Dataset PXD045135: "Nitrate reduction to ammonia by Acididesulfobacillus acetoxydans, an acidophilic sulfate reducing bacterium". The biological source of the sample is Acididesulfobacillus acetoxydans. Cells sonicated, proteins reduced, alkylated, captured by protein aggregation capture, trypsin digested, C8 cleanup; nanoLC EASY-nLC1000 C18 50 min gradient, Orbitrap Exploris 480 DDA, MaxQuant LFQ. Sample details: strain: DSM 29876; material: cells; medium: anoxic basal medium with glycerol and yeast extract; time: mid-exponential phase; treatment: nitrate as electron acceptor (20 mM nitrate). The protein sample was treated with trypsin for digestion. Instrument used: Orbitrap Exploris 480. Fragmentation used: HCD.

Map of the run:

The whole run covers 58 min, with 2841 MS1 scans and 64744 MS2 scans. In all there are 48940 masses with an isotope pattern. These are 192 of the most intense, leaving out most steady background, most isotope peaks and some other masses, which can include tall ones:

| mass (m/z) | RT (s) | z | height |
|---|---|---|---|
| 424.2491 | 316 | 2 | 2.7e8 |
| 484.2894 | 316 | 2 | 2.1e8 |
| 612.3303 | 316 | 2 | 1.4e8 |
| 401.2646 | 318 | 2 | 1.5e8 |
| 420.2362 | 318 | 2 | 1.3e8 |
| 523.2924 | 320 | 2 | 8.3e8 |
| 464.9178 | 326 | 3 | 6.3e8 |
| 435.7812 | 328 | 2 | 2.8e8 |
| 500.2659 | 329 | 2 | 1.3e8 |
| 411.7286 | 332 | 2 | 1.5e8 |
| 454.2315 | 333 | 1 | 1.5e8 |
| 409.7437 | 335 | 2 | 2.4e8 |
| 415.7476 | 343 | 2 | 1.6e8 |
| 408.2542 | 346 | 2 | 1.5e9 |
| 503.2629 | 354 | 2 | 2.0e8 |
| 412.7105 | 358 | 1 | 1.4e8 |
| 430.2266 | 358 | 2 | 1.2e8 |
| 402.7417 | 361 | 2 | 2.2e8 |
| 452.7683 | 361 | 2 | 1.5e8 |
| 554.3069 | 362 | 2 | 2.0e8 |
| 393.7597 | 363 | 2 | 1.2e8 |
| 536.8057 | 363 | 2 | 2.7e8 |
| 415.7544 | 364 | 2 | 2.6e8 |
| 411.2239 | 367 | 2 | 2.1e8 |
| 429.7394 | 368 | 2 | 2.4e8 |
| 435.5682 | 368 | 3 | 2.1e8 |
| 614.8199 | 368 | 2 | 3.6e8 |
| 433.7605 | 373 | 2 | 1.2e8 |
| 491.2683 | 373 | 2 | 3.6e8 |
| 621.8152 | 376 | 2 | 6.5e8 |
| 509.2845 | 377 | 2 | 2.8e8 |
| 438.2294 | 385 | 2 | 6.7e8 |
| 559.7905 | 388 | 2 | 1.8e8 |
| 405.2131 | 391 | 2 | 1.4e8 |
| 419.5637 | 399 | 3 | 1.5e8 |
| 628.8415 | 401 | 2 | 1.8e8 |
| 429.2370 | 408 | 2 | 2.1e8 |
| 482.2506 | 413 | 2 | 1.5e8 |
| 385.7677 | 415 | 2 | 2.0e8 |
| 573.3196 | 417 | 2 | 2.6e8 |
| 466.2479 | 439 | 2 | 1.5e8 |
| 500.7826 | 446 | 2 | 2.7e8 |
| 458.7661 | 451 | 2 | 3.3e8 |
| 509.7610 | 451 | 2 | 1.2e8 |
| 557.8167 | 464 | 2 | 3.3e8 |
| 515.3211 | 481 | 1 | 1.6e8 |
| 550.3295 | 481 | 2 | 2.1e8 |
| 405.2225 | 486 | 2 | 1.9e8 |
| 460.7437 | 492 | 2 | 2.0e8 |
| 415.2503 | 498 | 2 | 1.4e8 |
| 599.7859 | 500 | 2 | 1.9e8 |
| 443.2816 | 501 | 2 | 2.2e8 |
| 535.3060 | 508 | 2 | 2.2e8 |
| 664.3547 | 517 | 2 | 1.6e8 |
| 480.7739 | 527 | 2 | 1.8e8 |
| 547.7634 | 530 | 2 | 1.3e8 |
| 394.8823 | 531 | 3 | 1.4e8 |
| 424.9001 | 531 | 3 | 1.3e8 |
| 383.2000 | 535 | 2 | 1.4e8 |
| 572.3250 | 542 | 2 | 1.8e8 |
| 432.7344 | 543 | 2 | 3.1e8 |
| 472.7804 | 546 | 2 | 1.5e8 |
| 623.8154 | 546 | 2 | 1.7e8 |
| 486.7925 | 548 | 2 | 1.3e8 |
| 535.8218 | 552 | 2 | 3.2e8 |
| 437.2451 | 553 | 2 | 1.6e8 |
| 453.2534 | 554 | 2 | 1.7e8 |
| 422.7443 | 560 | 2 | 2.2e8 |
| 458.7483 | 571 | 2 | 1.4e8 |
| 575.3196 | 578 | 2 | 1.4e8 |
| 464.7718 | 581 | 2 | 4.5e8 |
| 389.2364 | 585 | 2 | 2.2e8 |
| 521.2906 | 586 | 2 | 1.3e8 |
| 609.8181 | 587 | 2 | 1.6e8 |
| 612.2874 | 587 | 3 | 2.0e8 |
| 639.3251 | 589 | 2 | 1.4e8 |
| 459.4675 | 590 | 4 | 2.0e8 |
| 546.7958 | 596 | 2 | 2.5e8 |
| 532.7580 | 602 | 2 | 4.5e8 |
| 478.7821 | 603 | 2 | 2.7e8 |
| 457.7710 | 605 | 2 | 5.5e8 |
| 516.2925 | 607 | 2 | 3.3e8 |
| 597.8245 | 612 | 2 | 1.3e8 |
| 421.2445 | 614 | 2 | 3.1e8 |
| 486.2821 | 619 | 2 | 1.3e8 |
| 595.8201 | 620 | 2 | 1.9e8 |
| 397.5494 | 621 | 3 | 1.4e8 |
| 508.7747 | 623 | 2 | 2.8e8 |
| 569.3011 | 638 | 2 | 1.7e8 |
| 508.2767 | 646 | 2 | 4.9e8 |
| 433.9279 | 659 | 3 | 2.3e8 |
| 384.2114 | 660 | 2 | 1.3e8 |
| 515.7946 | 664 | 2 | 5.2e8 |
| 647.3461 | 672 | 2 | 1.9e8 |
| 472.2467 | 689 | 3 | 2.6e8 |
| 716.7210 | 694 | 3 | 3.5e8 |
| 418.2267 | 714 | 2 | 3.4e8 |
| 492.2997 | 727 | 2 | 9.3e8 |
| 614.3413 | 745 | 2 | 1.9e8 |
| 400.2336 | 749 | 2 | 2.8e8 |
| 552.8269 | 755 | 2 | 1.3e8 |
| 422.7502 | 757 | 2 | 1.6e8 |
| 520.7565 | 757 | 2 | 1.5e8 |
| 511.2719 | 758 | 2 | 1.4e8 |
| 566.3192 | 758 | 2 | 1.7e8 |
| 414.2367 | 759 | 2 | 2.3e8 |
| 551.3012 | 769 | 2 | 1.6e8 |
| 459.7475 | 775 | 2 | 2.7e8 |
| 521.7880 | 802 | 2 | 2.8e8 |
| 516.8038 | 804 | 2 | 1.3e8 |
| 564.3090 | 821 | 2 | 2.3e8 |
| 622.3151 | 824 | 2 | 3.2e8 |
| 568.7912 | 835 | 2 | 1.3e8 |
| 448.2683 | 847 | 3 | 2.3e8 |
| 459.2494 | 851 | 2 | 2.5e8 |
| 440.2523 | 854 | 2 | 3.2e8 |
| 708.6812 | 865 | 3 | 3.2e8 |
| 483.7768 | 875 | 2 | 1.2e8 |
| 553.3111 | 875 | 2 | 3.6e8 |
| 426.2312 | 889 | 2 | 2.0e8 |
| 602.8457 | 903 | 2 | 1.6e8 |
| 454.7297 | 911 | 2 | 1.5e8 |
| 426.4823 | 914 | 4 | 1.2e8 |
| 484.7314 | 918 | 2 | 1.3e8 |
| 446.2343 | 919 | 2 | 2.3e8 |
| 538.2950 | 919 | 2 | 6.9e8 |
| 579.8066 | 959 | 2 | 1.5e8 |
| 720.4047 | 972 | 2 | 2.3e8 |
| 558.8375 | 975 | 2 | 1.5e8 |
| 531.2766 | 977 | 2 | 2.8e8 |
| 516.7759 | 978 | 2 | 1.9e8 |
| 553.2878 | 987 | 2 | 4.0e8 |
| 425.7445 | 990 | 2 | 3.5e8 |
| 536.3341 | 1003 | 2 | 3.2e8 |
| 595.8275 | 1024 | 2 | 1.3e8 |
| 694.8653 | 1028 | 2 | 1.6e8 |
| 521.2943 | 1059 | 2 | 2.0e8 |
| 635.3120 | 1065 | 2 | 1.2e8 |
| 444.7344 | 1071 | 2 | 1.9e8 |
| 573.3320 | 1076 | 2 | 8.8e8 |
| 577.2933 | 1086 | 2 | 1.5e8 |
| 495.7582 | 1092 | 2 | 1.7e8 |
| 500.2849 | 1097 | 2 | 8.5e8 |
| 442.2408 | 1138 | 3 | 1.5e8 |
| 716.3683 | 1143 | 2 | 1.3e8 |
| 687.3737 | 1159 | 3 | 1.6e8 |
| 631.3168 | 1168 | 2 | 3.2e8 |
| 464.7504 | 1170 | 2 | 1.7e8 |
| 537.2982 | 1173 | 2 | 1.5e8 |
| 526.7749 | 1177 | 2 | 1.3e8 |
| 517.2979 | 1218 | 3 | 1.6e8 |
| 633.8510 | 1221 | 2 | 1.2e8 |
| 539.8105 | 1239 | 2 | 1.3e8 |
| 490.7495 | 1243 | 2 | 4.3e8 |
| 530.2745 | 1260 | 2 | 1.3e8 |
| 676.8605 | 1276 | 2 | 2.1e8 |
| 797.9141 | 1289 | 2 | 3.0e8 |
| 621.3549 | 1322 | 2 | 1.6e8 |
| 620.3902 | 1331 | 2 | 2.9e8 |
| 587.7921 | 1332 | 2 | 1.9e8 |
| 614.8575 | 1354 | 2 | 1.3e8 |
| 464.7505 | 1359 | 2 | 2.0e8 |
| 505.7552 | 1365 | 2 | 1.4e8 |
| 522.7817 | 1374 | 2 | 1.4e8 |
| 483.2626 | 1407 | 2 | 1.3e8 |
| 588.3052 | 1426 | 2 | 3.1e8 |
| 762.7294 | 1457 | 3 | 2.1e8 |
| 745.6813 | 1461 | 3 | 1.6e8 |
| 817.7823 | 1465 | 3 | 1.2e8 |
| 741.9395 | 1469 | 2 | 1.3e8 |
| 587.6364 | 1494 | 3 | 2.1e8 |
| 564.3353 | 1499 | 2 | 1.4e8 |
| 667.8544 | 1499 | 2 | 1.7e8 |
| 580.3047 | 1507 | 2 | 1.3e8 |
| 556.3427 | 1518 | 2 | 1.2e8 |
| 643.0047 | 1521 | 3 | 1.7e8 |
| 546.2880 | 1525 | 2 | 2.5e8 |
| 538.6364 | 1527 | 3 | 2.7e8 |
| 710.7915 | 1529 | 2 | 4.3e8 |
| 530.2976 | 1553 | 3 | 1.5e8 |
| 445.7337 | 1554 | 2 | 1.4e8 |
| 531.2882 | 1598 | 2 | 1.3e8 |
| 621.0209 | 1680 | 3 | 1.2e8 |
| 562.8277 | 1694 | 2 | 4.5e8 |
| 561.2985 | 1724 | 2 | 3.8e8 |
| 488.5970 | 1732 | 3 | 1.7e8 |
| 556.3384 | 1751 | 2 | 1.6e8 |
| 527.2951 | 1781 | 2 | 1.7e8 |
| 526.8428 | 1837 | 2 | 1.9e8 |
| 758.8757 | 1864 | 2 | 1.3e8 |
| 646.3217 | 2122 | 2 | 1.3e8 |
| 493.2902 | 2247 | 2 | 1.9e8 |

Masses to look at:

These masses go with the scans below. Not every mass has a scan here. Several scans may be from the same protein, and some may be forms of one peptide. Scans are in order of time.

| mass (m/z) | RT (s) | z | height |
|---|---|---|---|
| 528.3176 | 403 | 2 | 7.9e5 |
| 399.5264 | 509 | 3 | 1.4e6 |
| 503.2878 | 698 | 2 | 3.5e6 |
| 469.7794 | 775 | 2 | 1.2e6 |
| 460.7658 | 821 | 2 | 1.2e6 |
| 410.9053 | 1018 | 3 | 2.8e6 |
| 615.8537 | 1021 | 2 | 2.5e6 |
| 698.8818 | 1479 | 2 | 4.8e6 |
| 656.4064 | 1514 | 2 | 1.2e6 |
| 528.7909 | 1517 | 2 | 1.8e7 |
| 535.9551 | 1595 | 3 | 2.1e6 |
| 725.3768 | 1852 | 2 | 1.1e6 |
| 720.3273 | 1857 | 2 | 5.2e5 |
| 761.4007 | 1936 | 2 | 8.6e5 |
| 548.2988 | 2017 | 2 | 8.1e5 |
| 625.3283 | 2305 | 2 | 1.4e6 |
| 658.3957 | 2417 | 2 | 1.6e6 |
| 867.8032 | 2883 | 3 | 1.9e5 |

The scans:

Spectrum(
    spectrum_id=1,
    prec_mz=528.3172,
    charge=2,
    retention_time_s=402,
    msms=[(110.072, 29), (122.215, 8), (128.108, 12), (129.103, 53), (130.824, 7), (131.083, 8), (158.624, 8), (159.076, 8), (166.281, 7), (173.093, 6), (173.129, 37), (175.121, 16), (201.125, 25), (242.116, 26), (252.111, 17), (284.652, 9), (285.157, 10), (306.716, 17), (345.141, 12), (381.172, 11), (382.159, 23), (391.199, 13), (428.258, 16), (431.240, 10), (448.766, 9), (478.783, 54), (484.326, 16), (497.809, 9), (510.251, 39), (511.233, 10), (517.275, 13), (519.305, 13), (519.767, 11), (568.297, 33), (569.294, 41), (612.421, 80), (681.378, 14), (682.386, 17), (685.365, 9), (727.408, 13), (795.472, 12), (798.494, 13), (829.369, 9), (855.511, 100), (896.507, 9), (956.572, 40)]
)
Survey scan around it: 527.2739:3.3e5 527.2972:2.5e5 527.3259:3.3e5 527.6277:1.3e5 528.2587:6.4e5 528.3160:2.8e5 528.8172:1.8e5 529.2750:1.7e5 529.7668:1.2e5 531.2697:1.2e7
Assigned peaks:
m/z 612.421: y_5+
m/z 306.716: y_5++
m/z 798.494: y_7+ +GE
m/z 855.511: y_8+ +G
m/z 428.258: y_8++
m/z 478.783: y_9++ +T
m/z 201.125: b_2+ +VT
m/z 129.103: y_1-H2O+
m/z 173.129: a_2+
m/z 345.141: int(TGGE)
Putative peptide: VTGGEPLVRK - high
From: GTP 3',8-cyclase (moaA, A0A8S0X4F2)

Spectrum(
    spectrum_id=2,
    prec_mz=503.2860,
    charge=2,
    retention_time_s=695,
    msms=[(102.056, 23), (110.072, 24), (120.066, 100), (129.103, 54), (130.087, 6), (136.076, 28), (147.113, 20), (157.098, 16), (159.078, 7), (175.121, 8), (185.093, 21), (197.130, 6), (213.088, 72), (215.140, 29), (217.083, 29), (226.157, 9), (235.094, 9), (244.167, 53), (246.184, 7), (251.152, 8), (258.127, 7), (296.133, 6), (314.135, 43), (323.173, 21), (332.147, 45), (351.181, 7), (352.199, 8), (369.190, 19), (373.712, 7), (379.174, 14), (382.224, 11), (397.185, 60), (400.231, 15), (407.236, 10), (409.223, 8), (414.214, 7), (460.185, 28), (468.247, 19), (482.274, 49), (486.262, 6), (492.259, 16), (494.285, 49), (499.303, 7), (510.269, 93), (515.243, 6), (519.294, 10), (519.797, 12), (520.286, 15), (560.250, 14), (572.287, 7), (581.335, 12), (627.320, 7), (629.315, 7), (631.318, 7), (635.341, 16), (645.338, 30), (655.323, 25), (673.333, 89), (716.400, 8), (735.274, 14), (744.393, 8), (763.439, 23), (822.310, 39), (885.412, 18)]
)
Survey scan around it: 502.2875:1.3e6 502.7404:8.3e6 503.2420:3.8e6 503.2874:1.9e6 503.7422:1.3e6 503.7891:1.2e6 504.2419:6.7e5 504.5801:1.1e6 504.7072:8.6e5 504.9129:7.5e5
Assigned peaks:
m/z 147.113: y_1+ +K
m/z 244.167: y_2+ +P
m/z 407.236: y_3+ +Y
m/z 635.341: y_5+ +DI
m/z 763.439: y_6+ +K
m/z 382.224: y_6++
m/z 486.262: b_4+
m/z 129.103: y_1-H2O+
m/z 130.087: y_1-NH3+
m/z 226.157: y_2-H2O+
m/z 373.712: y_6-NH3++
m/z 468.247: b_4-H2O+
m/z 581.335: b_5-H2O+
m/z 744.393: b_6-H2O+
m/z 102.056: a_1+
m/z 215.140: a_2+
m/z 494.285: prec-H2O++
m/z 136.076: immonium Y
Putative peptide: EIKDIYPK - very high
From: ABC transporter (DEACI_0418, A0A8S0WED2)
Probable second peptide in the scan: TGTHIYPDT/2 at m/z 502.74, with y_1+ 120.066, b_2+ 159.078, y_2+ 235.094, y_3+ 332.147, b_4+ 397.185, b_5+ 510.269, b_6+ 673.333, b_8+ 885.412

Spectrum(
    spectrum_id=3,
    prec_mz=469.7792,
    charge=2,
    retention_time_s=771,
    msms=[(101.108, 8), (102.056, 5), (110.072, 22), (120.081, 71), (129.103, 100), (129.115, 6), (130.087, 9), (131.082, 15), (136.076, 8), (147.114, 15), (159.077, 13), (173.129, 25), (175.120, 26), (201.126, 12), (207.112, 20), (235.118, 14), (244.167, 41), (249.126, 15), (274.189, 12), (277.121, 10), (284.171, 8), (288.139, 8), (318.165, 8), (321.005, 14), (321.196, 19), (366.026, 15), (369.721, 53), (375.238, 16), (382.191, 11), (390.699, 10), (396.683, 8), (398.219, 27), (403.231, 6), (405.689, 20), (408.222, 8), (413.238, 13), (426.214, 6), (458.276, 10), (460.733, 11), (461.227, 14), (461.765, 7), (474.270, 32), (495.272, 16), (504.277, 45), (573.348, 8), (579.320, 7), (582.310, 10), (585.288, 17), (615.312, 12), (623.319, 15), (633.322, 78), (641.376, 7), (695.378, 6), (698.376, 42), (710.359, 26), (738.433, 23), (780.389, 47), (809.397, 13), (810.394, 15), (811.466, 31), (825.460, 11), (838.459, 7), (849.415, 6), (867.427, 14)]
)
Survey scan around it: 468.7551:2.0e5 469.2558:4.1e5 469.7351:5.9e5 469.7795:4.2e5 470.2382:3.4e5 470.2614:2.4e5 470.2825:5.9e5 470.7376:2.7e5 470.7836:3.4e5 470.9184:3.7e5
Assigned peaks:
m/z 147.114: y_1+ +K
m/z 244.167: y_2+ +P
m/z 641.376: y_5+ +HFI
m/z 321.196: y_5++
m/z 738.433: y_6+ +P
m/z 369.721: y_6++
m/z 825.460: y_7+ +S
m/z 413.238: y_7++
m/z 201.126: b_2+ +IS
m/z 582.310: b_5+ +PHF
m/z 695.378: b_6+ +I
m/z 129.103: y_1-H2O+
m/z 130.087: y_1-NH3+
m/z 173.129: a_2+
m/z 382.191: int(PHF)
m/z 398.219: int(HFI)
m/z 495.272: int(PHFI)
m/z 101.108: immonium K
m/z 110.072: immonium H
m/z 120.081: immonium F
Putative peptide: ISPHFIPK - very high
From: 3-oxoacyl-[acyl-carrier-protein] synthase 2 (DEACI_2641, A0A8S0X5W5)
Probable second peptide in the scan: ASFEETVR/2 at m/z 469.73, with b_2+ 159.077, y_1+ 175.120, y_2+ 274.189, y_3+ 375.238, y_4+ 504.277, y_5+ 633.322, y_6+ 780.389, y_7+ 867.427

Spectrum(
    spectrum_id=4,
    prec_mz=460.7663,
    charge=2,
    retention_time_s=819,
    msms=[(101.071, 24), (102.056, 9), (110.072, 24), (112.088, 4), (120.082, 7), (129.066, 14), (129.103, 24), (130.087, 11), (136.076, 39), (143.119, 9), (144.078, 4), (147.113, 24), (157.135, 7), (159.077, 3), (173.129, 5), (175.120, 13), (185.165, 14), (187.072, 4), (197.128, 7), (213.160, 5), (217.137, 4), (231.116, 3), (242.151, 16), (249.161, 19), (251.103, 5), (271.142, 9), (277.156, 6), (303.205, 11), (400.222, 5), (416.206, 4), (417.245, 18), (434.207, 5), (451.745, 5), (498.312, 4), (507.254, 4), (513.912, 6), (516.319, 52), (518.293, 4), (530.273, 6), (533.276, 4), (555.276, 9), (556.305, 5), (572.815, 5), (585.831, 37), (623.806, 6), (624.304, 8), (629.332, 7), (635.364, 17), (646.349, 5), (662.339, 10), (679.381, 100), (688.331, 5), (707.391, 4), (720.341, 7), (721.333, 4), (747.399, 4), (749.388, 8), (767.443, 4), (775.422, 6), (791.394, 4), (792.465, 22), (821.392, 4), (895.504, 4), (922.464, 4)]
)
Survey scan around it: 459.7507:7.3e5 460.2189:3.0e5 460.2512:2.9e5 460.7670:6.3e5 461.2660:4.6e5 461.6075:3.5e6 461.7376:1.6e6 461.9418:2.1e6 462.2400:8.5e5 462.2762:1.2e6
Assigned peaks:
m/z 147.113: y_1+ +K
m/z 303.205: y_3+ +GV
m/z 417.245: y_4+ +N
m/z 516.319: y_5+ +V
m/z 679.381: y_6+ +Y
m/z 792.465: y_7+ +L
m/z 129.066: b_2+ +GA
m/z 242.151: b_3+ +L
m/z 129.103: y_1-H2O+
m/z 130.087: y_1-NH3+
m/z 400.222: y_4-NH3+
m/z 101.071: a_2+
m/z 249.161: int(LY-CO)
m/z 271.142: int(VNG)
m/z 277.156: int(LY)
m/z 434.207: int(YVNG)
m/z 136.076: immonium Y
Putative peptide: GALYVNGVK - very high
From: ABC transporter (DEACI_0418, A0A8S0WED2)

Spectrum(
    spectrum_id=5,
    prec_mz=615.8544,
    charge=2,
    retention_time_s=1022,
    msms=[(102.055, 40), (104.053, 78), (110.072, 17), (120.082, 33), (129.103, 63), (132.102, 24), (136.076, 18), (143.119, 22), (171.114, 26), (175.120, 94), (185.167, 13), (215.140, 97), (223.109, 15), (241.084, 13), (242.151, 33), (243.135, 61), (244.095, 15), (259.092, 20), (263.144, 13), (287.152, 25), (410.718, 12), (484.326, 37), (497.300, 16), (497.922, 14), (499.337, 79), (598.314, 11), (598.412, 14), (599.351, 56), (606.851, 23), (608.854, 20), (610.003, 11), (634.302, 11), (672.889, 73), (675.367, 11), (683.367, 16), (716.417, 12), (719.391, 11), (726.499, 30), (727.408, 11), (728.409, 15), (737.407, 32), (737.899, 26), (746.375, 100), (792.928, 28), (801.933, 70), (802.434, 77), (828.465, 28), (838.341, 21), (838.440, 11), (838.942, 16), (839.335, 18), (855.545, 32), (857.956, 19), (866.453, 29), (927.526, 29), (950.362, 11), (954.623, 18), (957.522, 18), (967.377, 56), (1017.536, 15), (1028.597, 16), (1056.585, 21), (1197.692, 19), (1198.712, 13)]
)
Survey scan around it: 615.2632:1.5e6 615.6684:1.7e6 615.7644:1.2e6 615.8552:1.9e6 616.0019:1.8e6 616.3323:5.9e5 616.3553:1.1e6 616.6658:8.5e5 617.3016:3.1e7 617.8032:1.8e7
Assigned peaks:
m/z 175.120: y_1+ +R
m/z 484.326: y_4+ +PLV
m/z 727.408: y_7+ +GGE
m/z 828.465: y_8+ +T
m/z 927.526: y_9+ +V
m/z 957.522: b_9+
m/z 1056.585: b_10+ +V
m/z 287.152: b_2-NH3+
m/z 1028.597: a_10+
m/z 606.851: prec-H2O++
m/z 102.055: immonium E
m/z 120.082: immonium F
Putative peptide: FRVTGGEPLVR - very high
From: GTP 3',8-cyclase (moaA, A0A8S0X4F2)

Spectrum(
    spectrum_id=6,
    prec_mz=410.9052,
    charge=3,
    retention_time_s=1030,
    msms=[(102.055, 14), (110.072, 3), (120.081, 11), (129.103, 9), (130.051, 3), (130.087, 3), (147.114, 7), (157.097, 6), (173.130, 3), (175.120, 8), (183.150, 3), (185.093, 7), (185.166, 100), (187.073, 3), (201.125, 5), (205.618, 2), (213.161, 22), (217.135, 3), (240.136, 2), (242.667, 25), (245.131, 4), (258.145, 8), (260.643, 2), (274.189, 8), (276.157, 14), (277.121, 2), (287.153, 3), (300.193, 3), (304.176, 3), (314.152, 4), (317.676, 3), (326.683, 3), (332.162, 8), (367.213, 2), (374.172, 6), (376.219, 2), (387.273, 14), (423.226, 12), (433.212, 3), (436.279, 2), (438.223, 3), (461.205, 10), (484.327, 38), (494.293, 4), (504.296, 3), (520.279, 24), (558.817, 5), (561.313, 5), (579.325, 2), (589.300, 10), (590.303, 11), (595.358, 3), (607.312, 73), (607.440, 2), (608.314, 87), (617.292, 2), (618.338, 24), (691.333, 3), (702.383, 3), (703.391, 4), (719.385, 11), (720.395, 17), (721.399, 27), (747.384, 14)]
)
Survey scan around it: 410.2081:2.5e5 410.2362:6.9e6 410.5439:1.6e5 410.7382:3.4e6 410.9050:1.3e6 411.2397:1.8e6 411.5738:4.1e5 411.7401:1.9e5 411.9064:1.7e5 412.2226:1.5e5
Assigned peaks:
m/z 175.120: y_1+ +R
m/z 274.189: y_2+ +V
m/z 387.273: y_3+ +L
m/z 484.327: y_4+ +P
m/z 242.667: y_4++
m/z 304.176: b_2+ +FR
m/z 504.296: b_4+ +VT
m/z 561.313: b_5+ +G
m/z 618.338: b_6+ +G
m/z 747.384: b_7+ +E
m/z 595.358: y_5-H2O+
m/z 287.153: b_2-NH3+
m/z 719.385: a_7+
m/z 240.136: int(VTG-H2O)
m/z 258.145: int(VTG)
m/z 102.055: immonium E
m/z 120.081: immonium F
Putative peptide: FRVTGGEPLVR - very high
From: GTP 3',8-cyclase (moaA, A0A8S0X4F2)
Probable second peptide in the scan: VISPFEK/2 at m/z 410.24, with y_1+ 147.114, b_2+ 213.161, y_2+ 276.157, b_3+ 300.193, y_3+ 423.226, y_4+ 520.279, y_5+ 607.312, y_6+ 720.395

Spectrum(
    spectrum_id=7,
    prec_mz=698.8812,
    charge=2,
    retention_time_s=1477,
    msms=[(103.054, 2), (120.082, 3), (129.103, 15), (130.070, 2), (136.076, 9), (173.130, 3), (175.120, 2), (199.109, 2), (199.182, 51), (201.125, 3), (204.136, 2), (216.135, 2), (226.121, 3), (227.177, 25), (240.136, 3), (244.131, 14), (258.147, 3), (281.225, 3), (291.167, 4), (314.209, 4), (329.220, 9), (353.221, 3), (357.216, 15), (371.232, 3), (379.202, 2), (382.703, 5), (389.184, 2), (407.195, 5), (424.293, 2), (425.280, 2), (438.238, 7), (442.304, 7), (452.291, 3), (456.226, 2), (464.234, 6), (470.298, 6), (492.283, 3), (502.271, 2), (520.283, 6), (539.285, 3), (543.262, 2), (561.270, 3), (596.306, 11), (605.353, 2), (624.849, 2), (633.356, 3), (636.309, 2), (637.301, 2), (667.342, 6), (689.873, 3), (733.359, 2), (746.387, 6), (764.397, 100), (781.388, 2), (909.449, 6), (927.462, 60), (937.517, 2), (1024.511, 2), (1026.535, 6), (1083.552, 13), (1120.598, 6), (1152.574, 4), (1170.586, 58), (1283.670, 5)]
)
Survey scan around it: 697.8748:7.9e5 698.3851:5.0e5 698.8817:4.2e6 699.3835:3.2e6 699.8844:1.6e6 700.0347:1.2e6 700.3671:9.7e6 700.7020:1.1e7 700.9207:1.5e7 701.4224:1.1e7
Assigned peaks:
m/z 204.136: y_2+ +GK
m/z 291.167: y_3+ +S
m/z 438.238: y_4+ +F
m/z 539.285: y_5+ +T
m/z 596.306: y_6+ +G
m/z 667.342: y_7+ +A
m/z 764.397: y_8+ +P
m/z 382.703: y_8++
m/z 927.462: y_9+ +Y
m/z 464.234: y_9++
m/z 1026.535: y_10+ +V
m/z 1083.552: y_11+ +G
m/z 1170.586: y_12+ +S
m/z 1283.670: y_13+ +L
m/z 227.177: b_2+ +IL
m/z 314.209: b_3+ +S
m/z 371.232: b_4+ +G
m/z 470.298: b_5+ +V
m/z 129.103: y_1-H2O+
m/z 746.387: y_8-H2O+
m/z 909.449: y_9-H2O+
m/z 1152.574: y_12-H2O+
m/z 353.221: b_4-H2O+
m/z 452.291: b_5-H2O+
m/z 199.182: a_2+
m/z 442.304: a_5+
m/z 689.873: prec-H2O++
m/z 173.130: int(LS-CO)
m/z 201.125: int(LS)
m/z 226.121: int(PAG)
m/z 240.136: int(LSG-H2O)
m/z 244.131: int(SGV)
m/z 258.147: int(LSG)
m/z 357.216: int(LSGV)
m/z 389.184: int(YPAG)
m/z 407.195: int(SGVY)
m/z 561.270: int(PAGTFS)
m/z 120.082: immonium F
m/z 136.076: immonium Y
Putative peptide: ILSGVYPAGTFSGK - very high
From: ABC transporter (DEACI_0418, A0A8S0WED2)

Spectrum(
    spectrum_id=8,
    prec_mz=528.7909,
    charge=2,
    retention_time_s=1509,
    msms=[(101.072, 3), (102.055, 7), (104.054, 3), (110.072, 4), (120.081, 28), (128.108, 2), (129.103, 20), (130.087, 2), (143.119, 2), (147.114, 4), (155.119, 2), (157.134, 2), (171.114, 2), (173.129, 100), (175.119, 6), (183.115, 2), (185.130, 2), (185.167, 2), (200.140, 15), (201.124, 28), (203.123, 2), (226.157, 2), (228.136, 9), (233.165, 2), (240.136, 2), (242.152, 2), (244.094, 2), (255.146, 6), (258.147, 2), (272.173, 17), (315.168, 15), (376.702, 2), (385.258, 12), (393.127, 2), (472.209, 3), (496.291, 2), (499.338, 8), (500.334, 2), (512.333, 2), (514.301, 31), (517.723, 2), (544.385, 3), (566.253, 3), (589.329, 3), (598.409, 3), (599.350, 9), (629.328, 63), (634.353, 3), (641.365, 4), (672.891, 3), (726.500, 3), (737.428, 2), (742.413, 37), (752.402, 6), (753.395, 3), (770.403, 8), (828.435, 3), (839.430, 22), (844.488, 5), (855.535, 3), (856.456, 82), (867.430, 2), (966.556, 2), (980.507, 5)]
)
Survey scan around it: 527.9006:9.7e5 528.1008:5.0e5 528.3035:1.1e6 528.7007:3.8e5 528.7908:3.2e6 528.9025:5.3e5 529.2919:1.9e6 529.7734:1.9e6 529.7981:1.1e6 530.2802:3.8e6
Assigned peaks:
m/z 175.119: y_1+ +R
m/z 272.173: y_2+ +P
m/z 385.258: y_3+ +L
m/z 514.301: y_4+ +E
m/z 629.328: y_5+ +D
m/z 742.413: y_6+ +L
m/z 856.456: y_7+ +N
m/z 201.124: b_2+ +SL
m/z 315.168: b_3+ +N
m/z 255.146: y_2-NH3+
m/z 496.291: y_4-H2O+
m/z 839.430: y_7-NH3+
m/z 183.115: b_2-H2O+
m/z 173.129: a_2+
m/z 200.140: int(LN-CO)
m/z 228.136: int(LN)
m/z 472.209: int(NLDE)
m/z 102.055: immonium E
Putative peptide: SLNLDELPR - very high
From: GTP 3',8-cyclase (moaA, A0A8S0X4F2)
Probable second peptide in the scan: LRLEEEFGGEVEKVPVKR/4 at m/z 529.30, with y_4+ 499.338, y_5+ 598.409, b_5+ 641.365, y_6+ 726.500, b_6+ 770.403

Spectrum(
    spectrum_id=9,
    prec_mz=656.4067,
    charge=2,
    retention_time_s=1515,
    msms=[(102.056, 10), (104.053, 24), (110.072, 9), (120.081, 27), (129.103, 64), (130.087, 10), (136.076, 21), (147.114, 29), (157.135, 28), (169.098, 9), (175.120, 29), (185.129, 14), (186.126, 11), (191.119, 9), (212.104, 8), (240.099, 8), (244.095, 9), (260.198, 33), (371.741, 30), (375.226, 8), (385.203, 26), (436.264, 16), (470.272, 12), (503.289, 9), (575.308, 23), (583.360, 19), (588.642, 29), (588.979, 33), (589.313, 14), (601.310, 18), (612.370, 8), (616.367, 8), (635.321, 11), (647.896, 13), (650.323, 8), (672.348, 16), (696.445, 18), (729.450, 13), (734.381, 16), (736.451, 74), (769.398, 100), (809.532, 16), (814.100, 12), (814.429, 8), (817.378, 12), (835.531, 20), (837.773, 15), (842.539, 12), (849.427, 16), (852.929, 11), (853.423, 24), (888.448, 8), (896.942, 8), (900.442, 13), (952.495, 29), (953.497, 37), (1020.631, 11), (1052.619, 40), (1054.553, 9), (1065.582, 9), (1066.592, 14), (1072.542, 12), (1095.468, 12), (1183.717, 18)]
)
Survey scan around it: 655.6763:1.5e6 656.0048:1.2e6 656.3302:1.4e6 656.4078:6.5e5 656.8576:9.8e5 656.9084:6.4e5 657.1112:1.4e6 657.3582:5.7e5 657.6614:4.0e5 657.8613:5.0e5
Assigned peaks:
m/z 147.114: y_1+ +K
m/z 260.198: y_2+ +I
m/z 375.226: y_3+ +D
m/z 503.289: y_4+ +Q
m/z 616.367: y_5+ +I
m/z 729.450: y_6+ +L
m/z 842.539: y_7+ +I
m/z 1183.717: y_11+
m/z 186.126: b_2+ +KG
m/z 470.272: b_5+ +NGL
m/z 583.360: b_6+ +I
m/z 696.445: b_7+ +L
m/z 809.532: b_8+ +I
m/z 1052.619: b_10+ +QD
m/z 129.103: y_1-H2O+
m/z 130.087: y_1-NH3+
m/z 169.098: b_2-NH3+
m/z 647.896: prec-NH3++
Putative peptide: KGNGLILIQDIK - very high
From: ABC transporter (DEACI_0418, A0A8S0WED2)
Probable second peptide in the scan: AFPEHSLAVIMPAQSNPR/3 at m/z 655.67, with y_1+ 175.120, y_5+ 601.310, y_6+ 672.348, y_7+ 769.398, b_8+ 853.423, y_8+ 900.442, b_9+ 952.495, b_10+ 1065.582

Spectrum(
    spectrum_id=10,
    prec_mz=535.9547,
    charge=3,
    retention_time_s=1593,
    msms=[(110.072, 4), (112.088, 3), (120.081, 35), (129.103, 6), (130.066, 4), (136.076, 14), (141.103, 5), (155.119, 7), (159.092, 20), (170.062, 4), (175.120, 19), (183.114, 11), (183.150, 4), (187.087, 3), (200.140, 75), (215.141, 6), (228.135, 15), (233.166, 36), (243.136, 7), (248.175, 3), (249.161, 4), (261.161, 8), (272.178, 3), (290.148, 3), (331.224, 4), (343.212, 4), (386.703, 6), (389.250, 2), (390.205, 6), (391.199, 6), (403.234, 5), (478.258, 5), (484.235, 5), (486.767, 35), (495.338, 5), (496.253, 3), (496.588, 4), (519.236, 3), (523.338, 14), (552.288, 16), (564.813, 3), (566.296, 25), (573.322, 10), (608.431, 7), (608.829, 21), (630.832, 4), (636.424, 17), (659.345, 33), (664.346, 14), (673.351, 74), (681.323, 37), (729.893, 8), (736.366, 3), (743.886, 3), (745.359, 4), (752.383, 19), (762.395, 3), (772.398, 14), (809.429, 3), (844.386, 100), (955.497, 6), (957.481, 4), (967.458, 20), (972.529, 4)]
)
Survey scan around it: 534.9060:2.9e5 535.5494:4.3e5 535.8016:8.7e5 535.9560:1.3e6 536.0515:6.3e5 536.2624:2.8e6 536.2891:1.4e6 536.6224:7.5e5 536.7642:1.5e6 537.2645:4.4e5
Assigned peaks:
m/z 175.120: y_1+ +R
m/z 331.224: y_2+ +R
m/z 762.395: y_7+
m/z 972.529: y_9+ +PI
m/z 486.767: y_9++
m/z 552.288: y_10++ +M
m/z 608.829: y_11++ +L
m/z 673.351: y_12++ +E
m/z 729.893: y_13++ +I
m/z 261.161: b_2+ +FI
m/z 390.205: b_3+ +E
m/z 745.359: y_7-NH3+
m/z 955.497: y_9-NH3+
m/z 478.258: y_9-NH3++
m/z 664.346: y_12-H2O++
m/z 233.166: a_2+
m/z 112.088: immonium R-NH3
m/z 120.081: immonium F
Putative peptide: FIELMPIGTGSERR - very high
From: GTP 3',8-cyclase (moaA, A0A8S0X4F2)
Probable second peptide in the scan: NLYDYIDR/2 at m/z 536.26, with b_2+ 228.135, y_2+ 290.148, b_3+ 391.199, y_3+ 403.234, y_4+ 566.296, y_5+ 681.323, y_6+ 844.386

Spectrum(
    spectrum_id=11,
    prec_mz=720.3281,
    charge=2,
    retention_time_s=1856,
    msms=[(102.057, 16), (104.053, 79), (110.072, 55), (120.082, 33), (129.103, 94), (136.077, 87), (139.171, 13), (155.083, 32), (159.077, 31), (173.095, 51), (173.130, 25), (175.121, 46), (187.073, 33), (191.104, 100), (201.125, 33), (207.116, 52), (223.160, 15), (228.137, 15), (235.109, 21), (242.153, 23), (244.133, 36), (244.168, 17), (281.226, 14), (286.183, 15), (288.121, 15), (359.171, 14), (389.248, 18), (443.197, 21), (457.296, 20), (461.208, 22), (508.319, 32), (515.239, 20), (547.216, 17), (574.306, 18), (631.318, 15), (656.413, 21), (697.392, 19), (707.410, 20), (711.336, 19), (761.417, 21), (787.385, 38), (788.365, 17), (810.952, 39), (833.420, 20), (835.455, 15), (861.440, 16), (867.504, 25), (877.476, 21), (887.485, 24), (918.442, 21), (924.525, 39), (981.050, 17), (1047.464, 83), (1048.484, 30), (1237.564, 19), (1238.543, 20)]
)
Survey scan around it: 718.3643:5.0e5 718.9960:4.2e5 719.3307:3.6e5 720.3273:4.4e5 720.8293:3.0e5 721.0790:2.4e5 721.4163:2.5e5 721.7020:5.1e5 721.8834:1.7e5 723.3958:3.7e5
Assigned peaks:
m/z 191.104: y_2+ +TA
m/z 187.073: b_2+ +DA
m/z 288.121: b_3+ +T
m/z 787.385: b_7+
m/z 1047.464: b_9+ +ME
m/z 173.095: y_2-H2O+
m/z 244.133: y_3-H2O+
m/z 515.239: b_9-H2O++
m/z 159.077: a_2+
m/z 102.057: immonium E
m/z 104.053: immonium M
Putative peptide: DATEEKIMEMATA - high
From: ABC transporter (DEACI_0418, A0A8S0WED2)

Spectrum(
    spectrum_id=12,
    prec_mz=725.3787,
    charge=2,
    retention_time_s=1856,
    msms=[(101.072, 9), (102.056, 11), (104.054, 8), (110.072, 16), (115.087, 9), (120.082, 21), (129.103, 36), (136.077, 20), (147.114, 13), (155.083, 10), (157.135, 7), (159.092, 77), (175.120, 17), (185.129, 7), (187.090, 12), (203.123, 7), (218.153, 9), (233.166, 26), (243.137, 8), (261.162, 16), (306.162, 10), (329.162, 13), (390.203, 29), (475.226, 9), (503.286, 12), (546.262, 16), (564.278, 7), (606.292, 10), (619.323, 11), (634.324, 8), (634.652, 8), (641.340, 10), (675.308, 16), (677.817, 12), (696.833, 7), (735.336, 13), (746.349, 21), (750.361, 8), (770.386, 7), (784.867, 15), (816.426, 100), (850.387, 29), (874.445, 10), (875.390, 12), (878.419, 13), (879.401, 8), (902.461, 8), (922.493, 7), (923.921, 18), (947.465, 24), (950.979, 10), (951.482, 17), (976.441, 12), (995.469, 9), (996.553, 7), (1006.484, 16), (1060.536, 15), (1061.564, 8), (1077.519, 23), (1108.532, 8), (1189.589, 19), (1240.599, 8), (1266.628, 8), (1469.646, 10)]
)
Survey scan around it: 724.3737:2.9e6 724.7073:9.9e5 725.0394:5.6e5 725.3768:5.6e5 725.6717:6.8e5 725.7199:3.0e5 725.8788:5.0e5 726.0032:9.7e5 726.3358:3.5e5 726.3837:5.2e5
Compared with scan 10, the neutral mass is about 156.10 Da lighter. Recurring here: that scan's b_2+, b_3+ and y_1+. Shifted by that mass: that scan's y_7+ to 606.292 (y_6+ here), y_9+ to 816.426 (y_8+ here).
Assigned peaks:
m/z 175.120: y_1+ +R
m/z 606.292: y_6+
m/z 816.426: y_8+ +PI
m/z 947.465: y_9+ +M
m/z 1060.536: y_10+ +L
m/z 1189.589: y_11+ +E
m/z 261.162: b_2+ +FI
m/z 390.203: b_3+ +E
m/z 503.286: b_4+ +L
m/z 634.324: b_5+ +M
m/z 233.166: a_2+
m/z 102.056: immonium E
m/z 104.054: immonium M
m/z 120.082: immonium F
Putative peptide: FIELMPIGTGSER - very high
From: GTP 3',8-cyclase (moaA, A0A8S0X4F2)
Probable second peptide in the scan: AAWFMVDNYAQQMSDRNK/3 at m/z 725.67, with y_1+ 147.114, b_3+ 329.162, y_6+ 750.361, y_7+ 878.419, y_9+ 1077.519, y_12+ 1469.646

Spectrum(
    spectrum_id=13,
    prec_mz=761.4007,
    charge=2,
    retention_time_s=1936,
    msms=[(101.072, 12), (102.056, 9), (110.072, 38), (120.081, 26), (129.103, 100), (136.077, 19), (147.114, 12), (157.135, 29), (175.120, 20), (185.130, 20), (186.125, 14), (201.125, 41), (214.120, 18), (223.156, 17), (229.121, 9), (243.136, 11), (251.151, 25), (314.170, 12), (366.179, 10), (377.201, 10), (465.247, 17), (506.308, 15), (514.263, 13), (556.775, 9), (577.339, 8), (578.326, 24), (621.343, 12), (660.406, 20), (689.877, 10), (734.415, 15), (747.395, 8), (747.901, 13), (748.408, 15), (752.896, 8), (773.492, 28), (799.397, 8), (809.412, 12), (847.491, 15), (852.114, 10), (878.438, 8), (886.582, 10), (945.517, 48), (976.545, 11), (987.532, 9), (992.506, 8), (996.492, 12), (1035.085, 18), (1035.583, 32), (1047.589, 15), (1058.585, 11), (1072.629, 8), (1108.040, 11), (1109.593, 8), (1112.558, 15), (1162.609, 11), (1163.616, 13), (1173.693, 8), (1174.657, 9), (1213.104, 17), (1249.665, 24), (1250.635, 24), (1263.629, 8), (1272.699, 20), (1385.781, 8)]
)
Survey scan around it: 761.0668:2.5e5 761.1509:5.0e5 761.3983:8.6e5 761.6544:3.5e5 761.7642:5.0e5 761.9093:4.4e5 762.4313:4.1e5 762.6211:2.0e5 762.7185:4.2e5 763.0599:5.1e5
Assigned peaks:
m/z 175.120: y_1+ +R
m/z 506.308: y_4+ +IFA
m/z 621.343: y_5+ +D
m/z 734.415: y_6+ +L
m/z 847.491: y_7+ +L
m/z 976.545: y_8+ +E
m/z 1047.589: y_9+ +A
m/z 1162.609: y_10+ +D
m/z 1249.665: y_11+ +S
m/z 1112.558: b_11-NH3+
m/z 556.775: b_11-NH3++
m/z 752.896: prec-NH3++
m/z 102.056: immonium E
m/z 120.081: immonium F
m/z 1163.616: y_10+ iso1
Putative peptide: SGKSDAELLDIFAR - very high
From: GTP 3',8-cyclase (moaA, A0A8S0X4F2)
Probable second peptide in the scan: HLDVLPGDVSVMLK/2 at m/z 761.92, with y_1+ 147.114, b_2+ 251.151, b_3+ 366.179, b_4+ 465.247, y_5+ 577.339, b_5+ 578.326, y_10+ 1058.585

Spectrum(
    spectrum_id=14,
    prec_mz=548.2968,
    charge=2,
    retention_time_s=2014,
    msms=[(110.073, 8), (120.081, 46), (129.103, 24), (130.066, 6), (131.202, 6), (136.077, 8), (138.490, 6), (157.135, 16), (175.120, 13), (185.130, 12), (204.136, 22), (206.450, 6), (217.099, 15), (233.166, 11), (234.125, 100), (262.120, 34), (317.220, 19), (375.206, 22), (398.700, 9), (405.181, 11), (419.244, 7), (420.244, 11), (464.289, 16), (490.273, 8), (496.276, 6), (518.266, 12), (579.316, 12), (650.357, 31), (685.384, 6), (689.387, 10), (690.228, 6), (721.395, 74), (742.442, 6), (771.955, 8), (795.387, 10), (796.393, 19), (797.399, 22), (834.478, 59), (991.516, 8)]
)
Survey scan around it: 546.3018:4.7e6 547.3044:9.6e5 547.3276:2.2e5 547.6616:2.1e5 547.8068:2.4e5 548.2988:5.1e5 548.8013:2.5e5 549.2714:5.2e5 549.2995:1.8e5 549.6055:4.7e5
Assigned peaks:
m/z 204.136: y_2+ +GK
m/z 317.220: y_3+ +L
m/z 464.289: y_4+ +F
m/z 579.316: y_5+ +D
m/z 650.357: y_6+ +A
m/z 721.395: y_7+ +A
m/z 834.478: y_8+ +L
m/z 262.120: b_2+ +NF
m/z 375.206: b_3+ +L
m/z 129.103: y_1-H2O+
m/z 234.125: a_2+
m/z 157.135: int(LA-CO)
m/z 185.130: int(LA)
m/z 405.181: int(AADF)
m/z 120.081: immonium F
Putative peptide: NFLAADFLGK - very high
From: 3-oxoacyl-[acyl-carrier-protein] synthase 2 (DEACI_2641, A0A8S0X5W5)

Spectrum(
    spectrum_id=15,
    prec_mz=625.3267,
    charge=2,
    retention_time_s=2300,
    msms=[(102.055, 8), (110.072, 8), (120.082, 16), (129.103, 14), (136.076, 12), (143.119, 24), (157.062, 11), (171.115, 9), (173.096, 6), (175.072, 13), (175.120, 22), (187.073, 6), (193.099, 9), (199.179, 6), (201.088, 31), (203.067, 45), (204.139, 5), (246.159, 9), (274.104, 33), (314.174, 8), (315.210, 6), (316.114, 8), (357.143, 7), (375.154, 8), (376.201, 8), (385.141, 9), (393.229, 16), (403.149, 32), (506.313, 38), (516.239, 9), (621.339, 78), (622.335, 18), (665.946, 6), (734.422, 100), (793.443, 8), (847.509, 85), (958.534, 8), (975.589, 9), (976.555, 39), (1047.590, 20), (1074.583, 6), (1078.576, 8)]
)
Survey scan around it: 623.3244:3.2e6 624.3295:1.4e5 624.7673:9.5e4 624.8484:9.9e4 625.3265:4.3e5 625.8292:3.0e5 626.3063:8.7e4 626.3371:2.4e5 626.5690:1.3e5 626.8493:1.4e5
Compared with scan 13, this peptide measures about 272.15 Da lighter. The peaks in common include that scan's y_1+, y_4+, y_5+, y_6+, y_7+, y_8+ and y_9+.
Assigned peaks:
m/z 175.120: y_1+ +R
m/z 246.159: y_2+ +A
m/z 393.229: y_3+ +F
m/z 506.313: y_4+ +I
m/z 621.339: y_5+ +D
m/z 734.422: y_6+ +L
m/z 847.509: y_7+ +L
m/z 976.555: y_8+ +E
m/z 1047.590: y_9+ +A
m/z 203.067: b_2+ +SD
m/z 274.104: b_3+ +A
m/z 403.149: b_4+ +E
m/z 516.239: b_5+ +L
m/z 376.201: y_3-NH3+
m/z 958.534: y_8-H2O+
m/z 385.141: b_4-H2O+
m/z 175.072: a_2+
m/z 375.154: a_4+
m/z 187.073: int(DA)
m/z 201.088: int(AE)
m/z 314.174: int(AEL)
m/z 316.114: int(DAE)
m/z 102.055: immonium E
m/z 120.082: immonium F
Putative peptide: SDAELLDIFAR - very high
From: GTP 3',8-cyclase (moaA, A0A8S0X4F2)

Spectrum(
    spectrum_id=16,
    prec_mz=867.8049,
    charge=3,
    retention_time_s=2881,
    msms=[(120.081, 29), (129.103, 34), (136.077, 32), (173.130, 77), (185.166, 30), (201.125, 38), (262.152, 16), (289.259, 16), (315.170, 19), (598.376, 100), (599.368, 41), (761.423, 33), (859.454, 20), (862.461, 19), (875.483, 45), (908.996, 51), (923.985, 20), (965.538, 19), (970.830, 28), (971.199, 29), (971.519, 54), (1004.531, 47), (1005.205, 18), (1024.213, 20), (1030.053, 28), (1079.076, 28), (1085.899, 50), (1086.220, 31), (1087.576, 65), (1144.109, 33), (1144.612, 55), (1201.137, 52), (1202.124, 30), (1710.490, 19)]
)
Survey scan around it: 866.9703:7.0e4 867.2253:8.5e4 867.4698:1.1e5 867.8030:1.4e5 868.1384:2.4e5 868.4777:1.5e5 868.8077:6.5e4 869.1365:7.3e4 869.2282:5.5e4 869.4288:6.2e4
Assigned peaks:
m/z 598.376: y_5+
m/z 875.483: y_7+ +NY
m/z 1004.531: y_8+ +E
m/z 908.996: y_15++
m/z 965.538: y_16++ +L
m/z 1030.053: y_17++ +E
m/z 1087.576: y_18++ +D
m/z 1144.109: y_19++ +L
m/z 1201.137: y_20++ +N
m/z 201.125: b_2+ +SL
m/z 315.170: b_3+ +N
m/z 1079.076: y_18-NH3++
m/z 173.130: a_2+
m/z 120.081: immonium F
m/z 136.077: immonium Y
m/z 1144.612: y_19++ iso1
Putative peptide: SLNLDELPRFLDLAENYPLNVR - high
From: GTP 3',8-cyclase (moaA, A0A8S0X4F2)

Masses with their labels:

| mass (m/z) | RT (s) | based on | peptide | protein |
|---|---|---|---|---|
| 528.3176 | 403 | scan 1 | VTGGEPLVRK | moaA |
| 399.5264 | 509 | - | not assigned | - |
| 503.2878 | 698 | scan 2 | EIKDIYPK | ABC transporter (A0A8S0WED2) |
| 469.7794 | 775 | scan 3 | ISPHFIPK | 3-oxoacyl-[acyl-carrier-protein] synthase 2 (A0A8S0X5W5) |
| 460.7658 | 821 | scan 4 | GALYVNGVK | ABC transporter (A0A8S0WED2) |
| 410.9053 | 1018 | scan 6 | FRVTGGEPLVR | moaA |
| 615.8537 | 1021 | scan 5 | FRVTGGEPLVR | moaA |
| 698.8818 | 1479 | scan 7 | ILSGVYPAGTFSGK | ABC transporter (A0A8S0WED2) |
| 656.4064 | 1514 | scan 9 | KGNGLILIQDIK | ABC transporter (A0A8S0WED2) |
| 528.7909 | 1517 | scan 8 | SLNLDELPR | moaA |
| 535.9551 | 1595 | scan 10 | FIELMPIGTGSERR | moaA |
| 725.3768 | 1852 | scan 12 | FIELMPIGTGSER | moaA |
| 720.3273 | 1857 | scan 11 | DATEEKIMEMATA | ABC transporter (A0A8S0WED2) |
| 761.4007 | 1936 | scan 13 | SGKSDAELLDIFAR | moaA |
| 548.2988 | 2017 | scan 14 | NFLAADFLGK | 3-oxoacyl-[acyl-carrier-protein] synthase 2 (A0A8S0X5W5) |
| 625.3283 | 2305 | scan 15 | SDAELLDIFAR | moaA |
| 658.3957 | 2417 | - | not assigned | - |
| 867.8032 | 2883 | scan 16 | SLNLDELPRFLDLAENYPLNVR | moaA |

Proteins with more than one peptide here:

- Scans 1, 5, 6, 8, 10, 12, 13, 15 and 16: 8 peptides of GTP 3',8-cyclase (moaA, A0A8S0X4F2). These scans cover residues 62-73, 163-198 and 283-296 of its 323 residues.
- Scans 2, 4, 7, 9 and 11: 5 peptides of ABC transporter (DEACI_0418, A0A8S0WED2). These scans cover residues 52-65, 247-254, 323-331, 353-364 and 496-508 of its 508 residues.
- Scans 3 and 14: 2 peptides of 3-oxoacyl-[acyl-carrier-protein] synthase 2 (DEACI_2641, A0A8S0X5W5). These scans cover residues 55-64 and 159-166 of its 443 residues.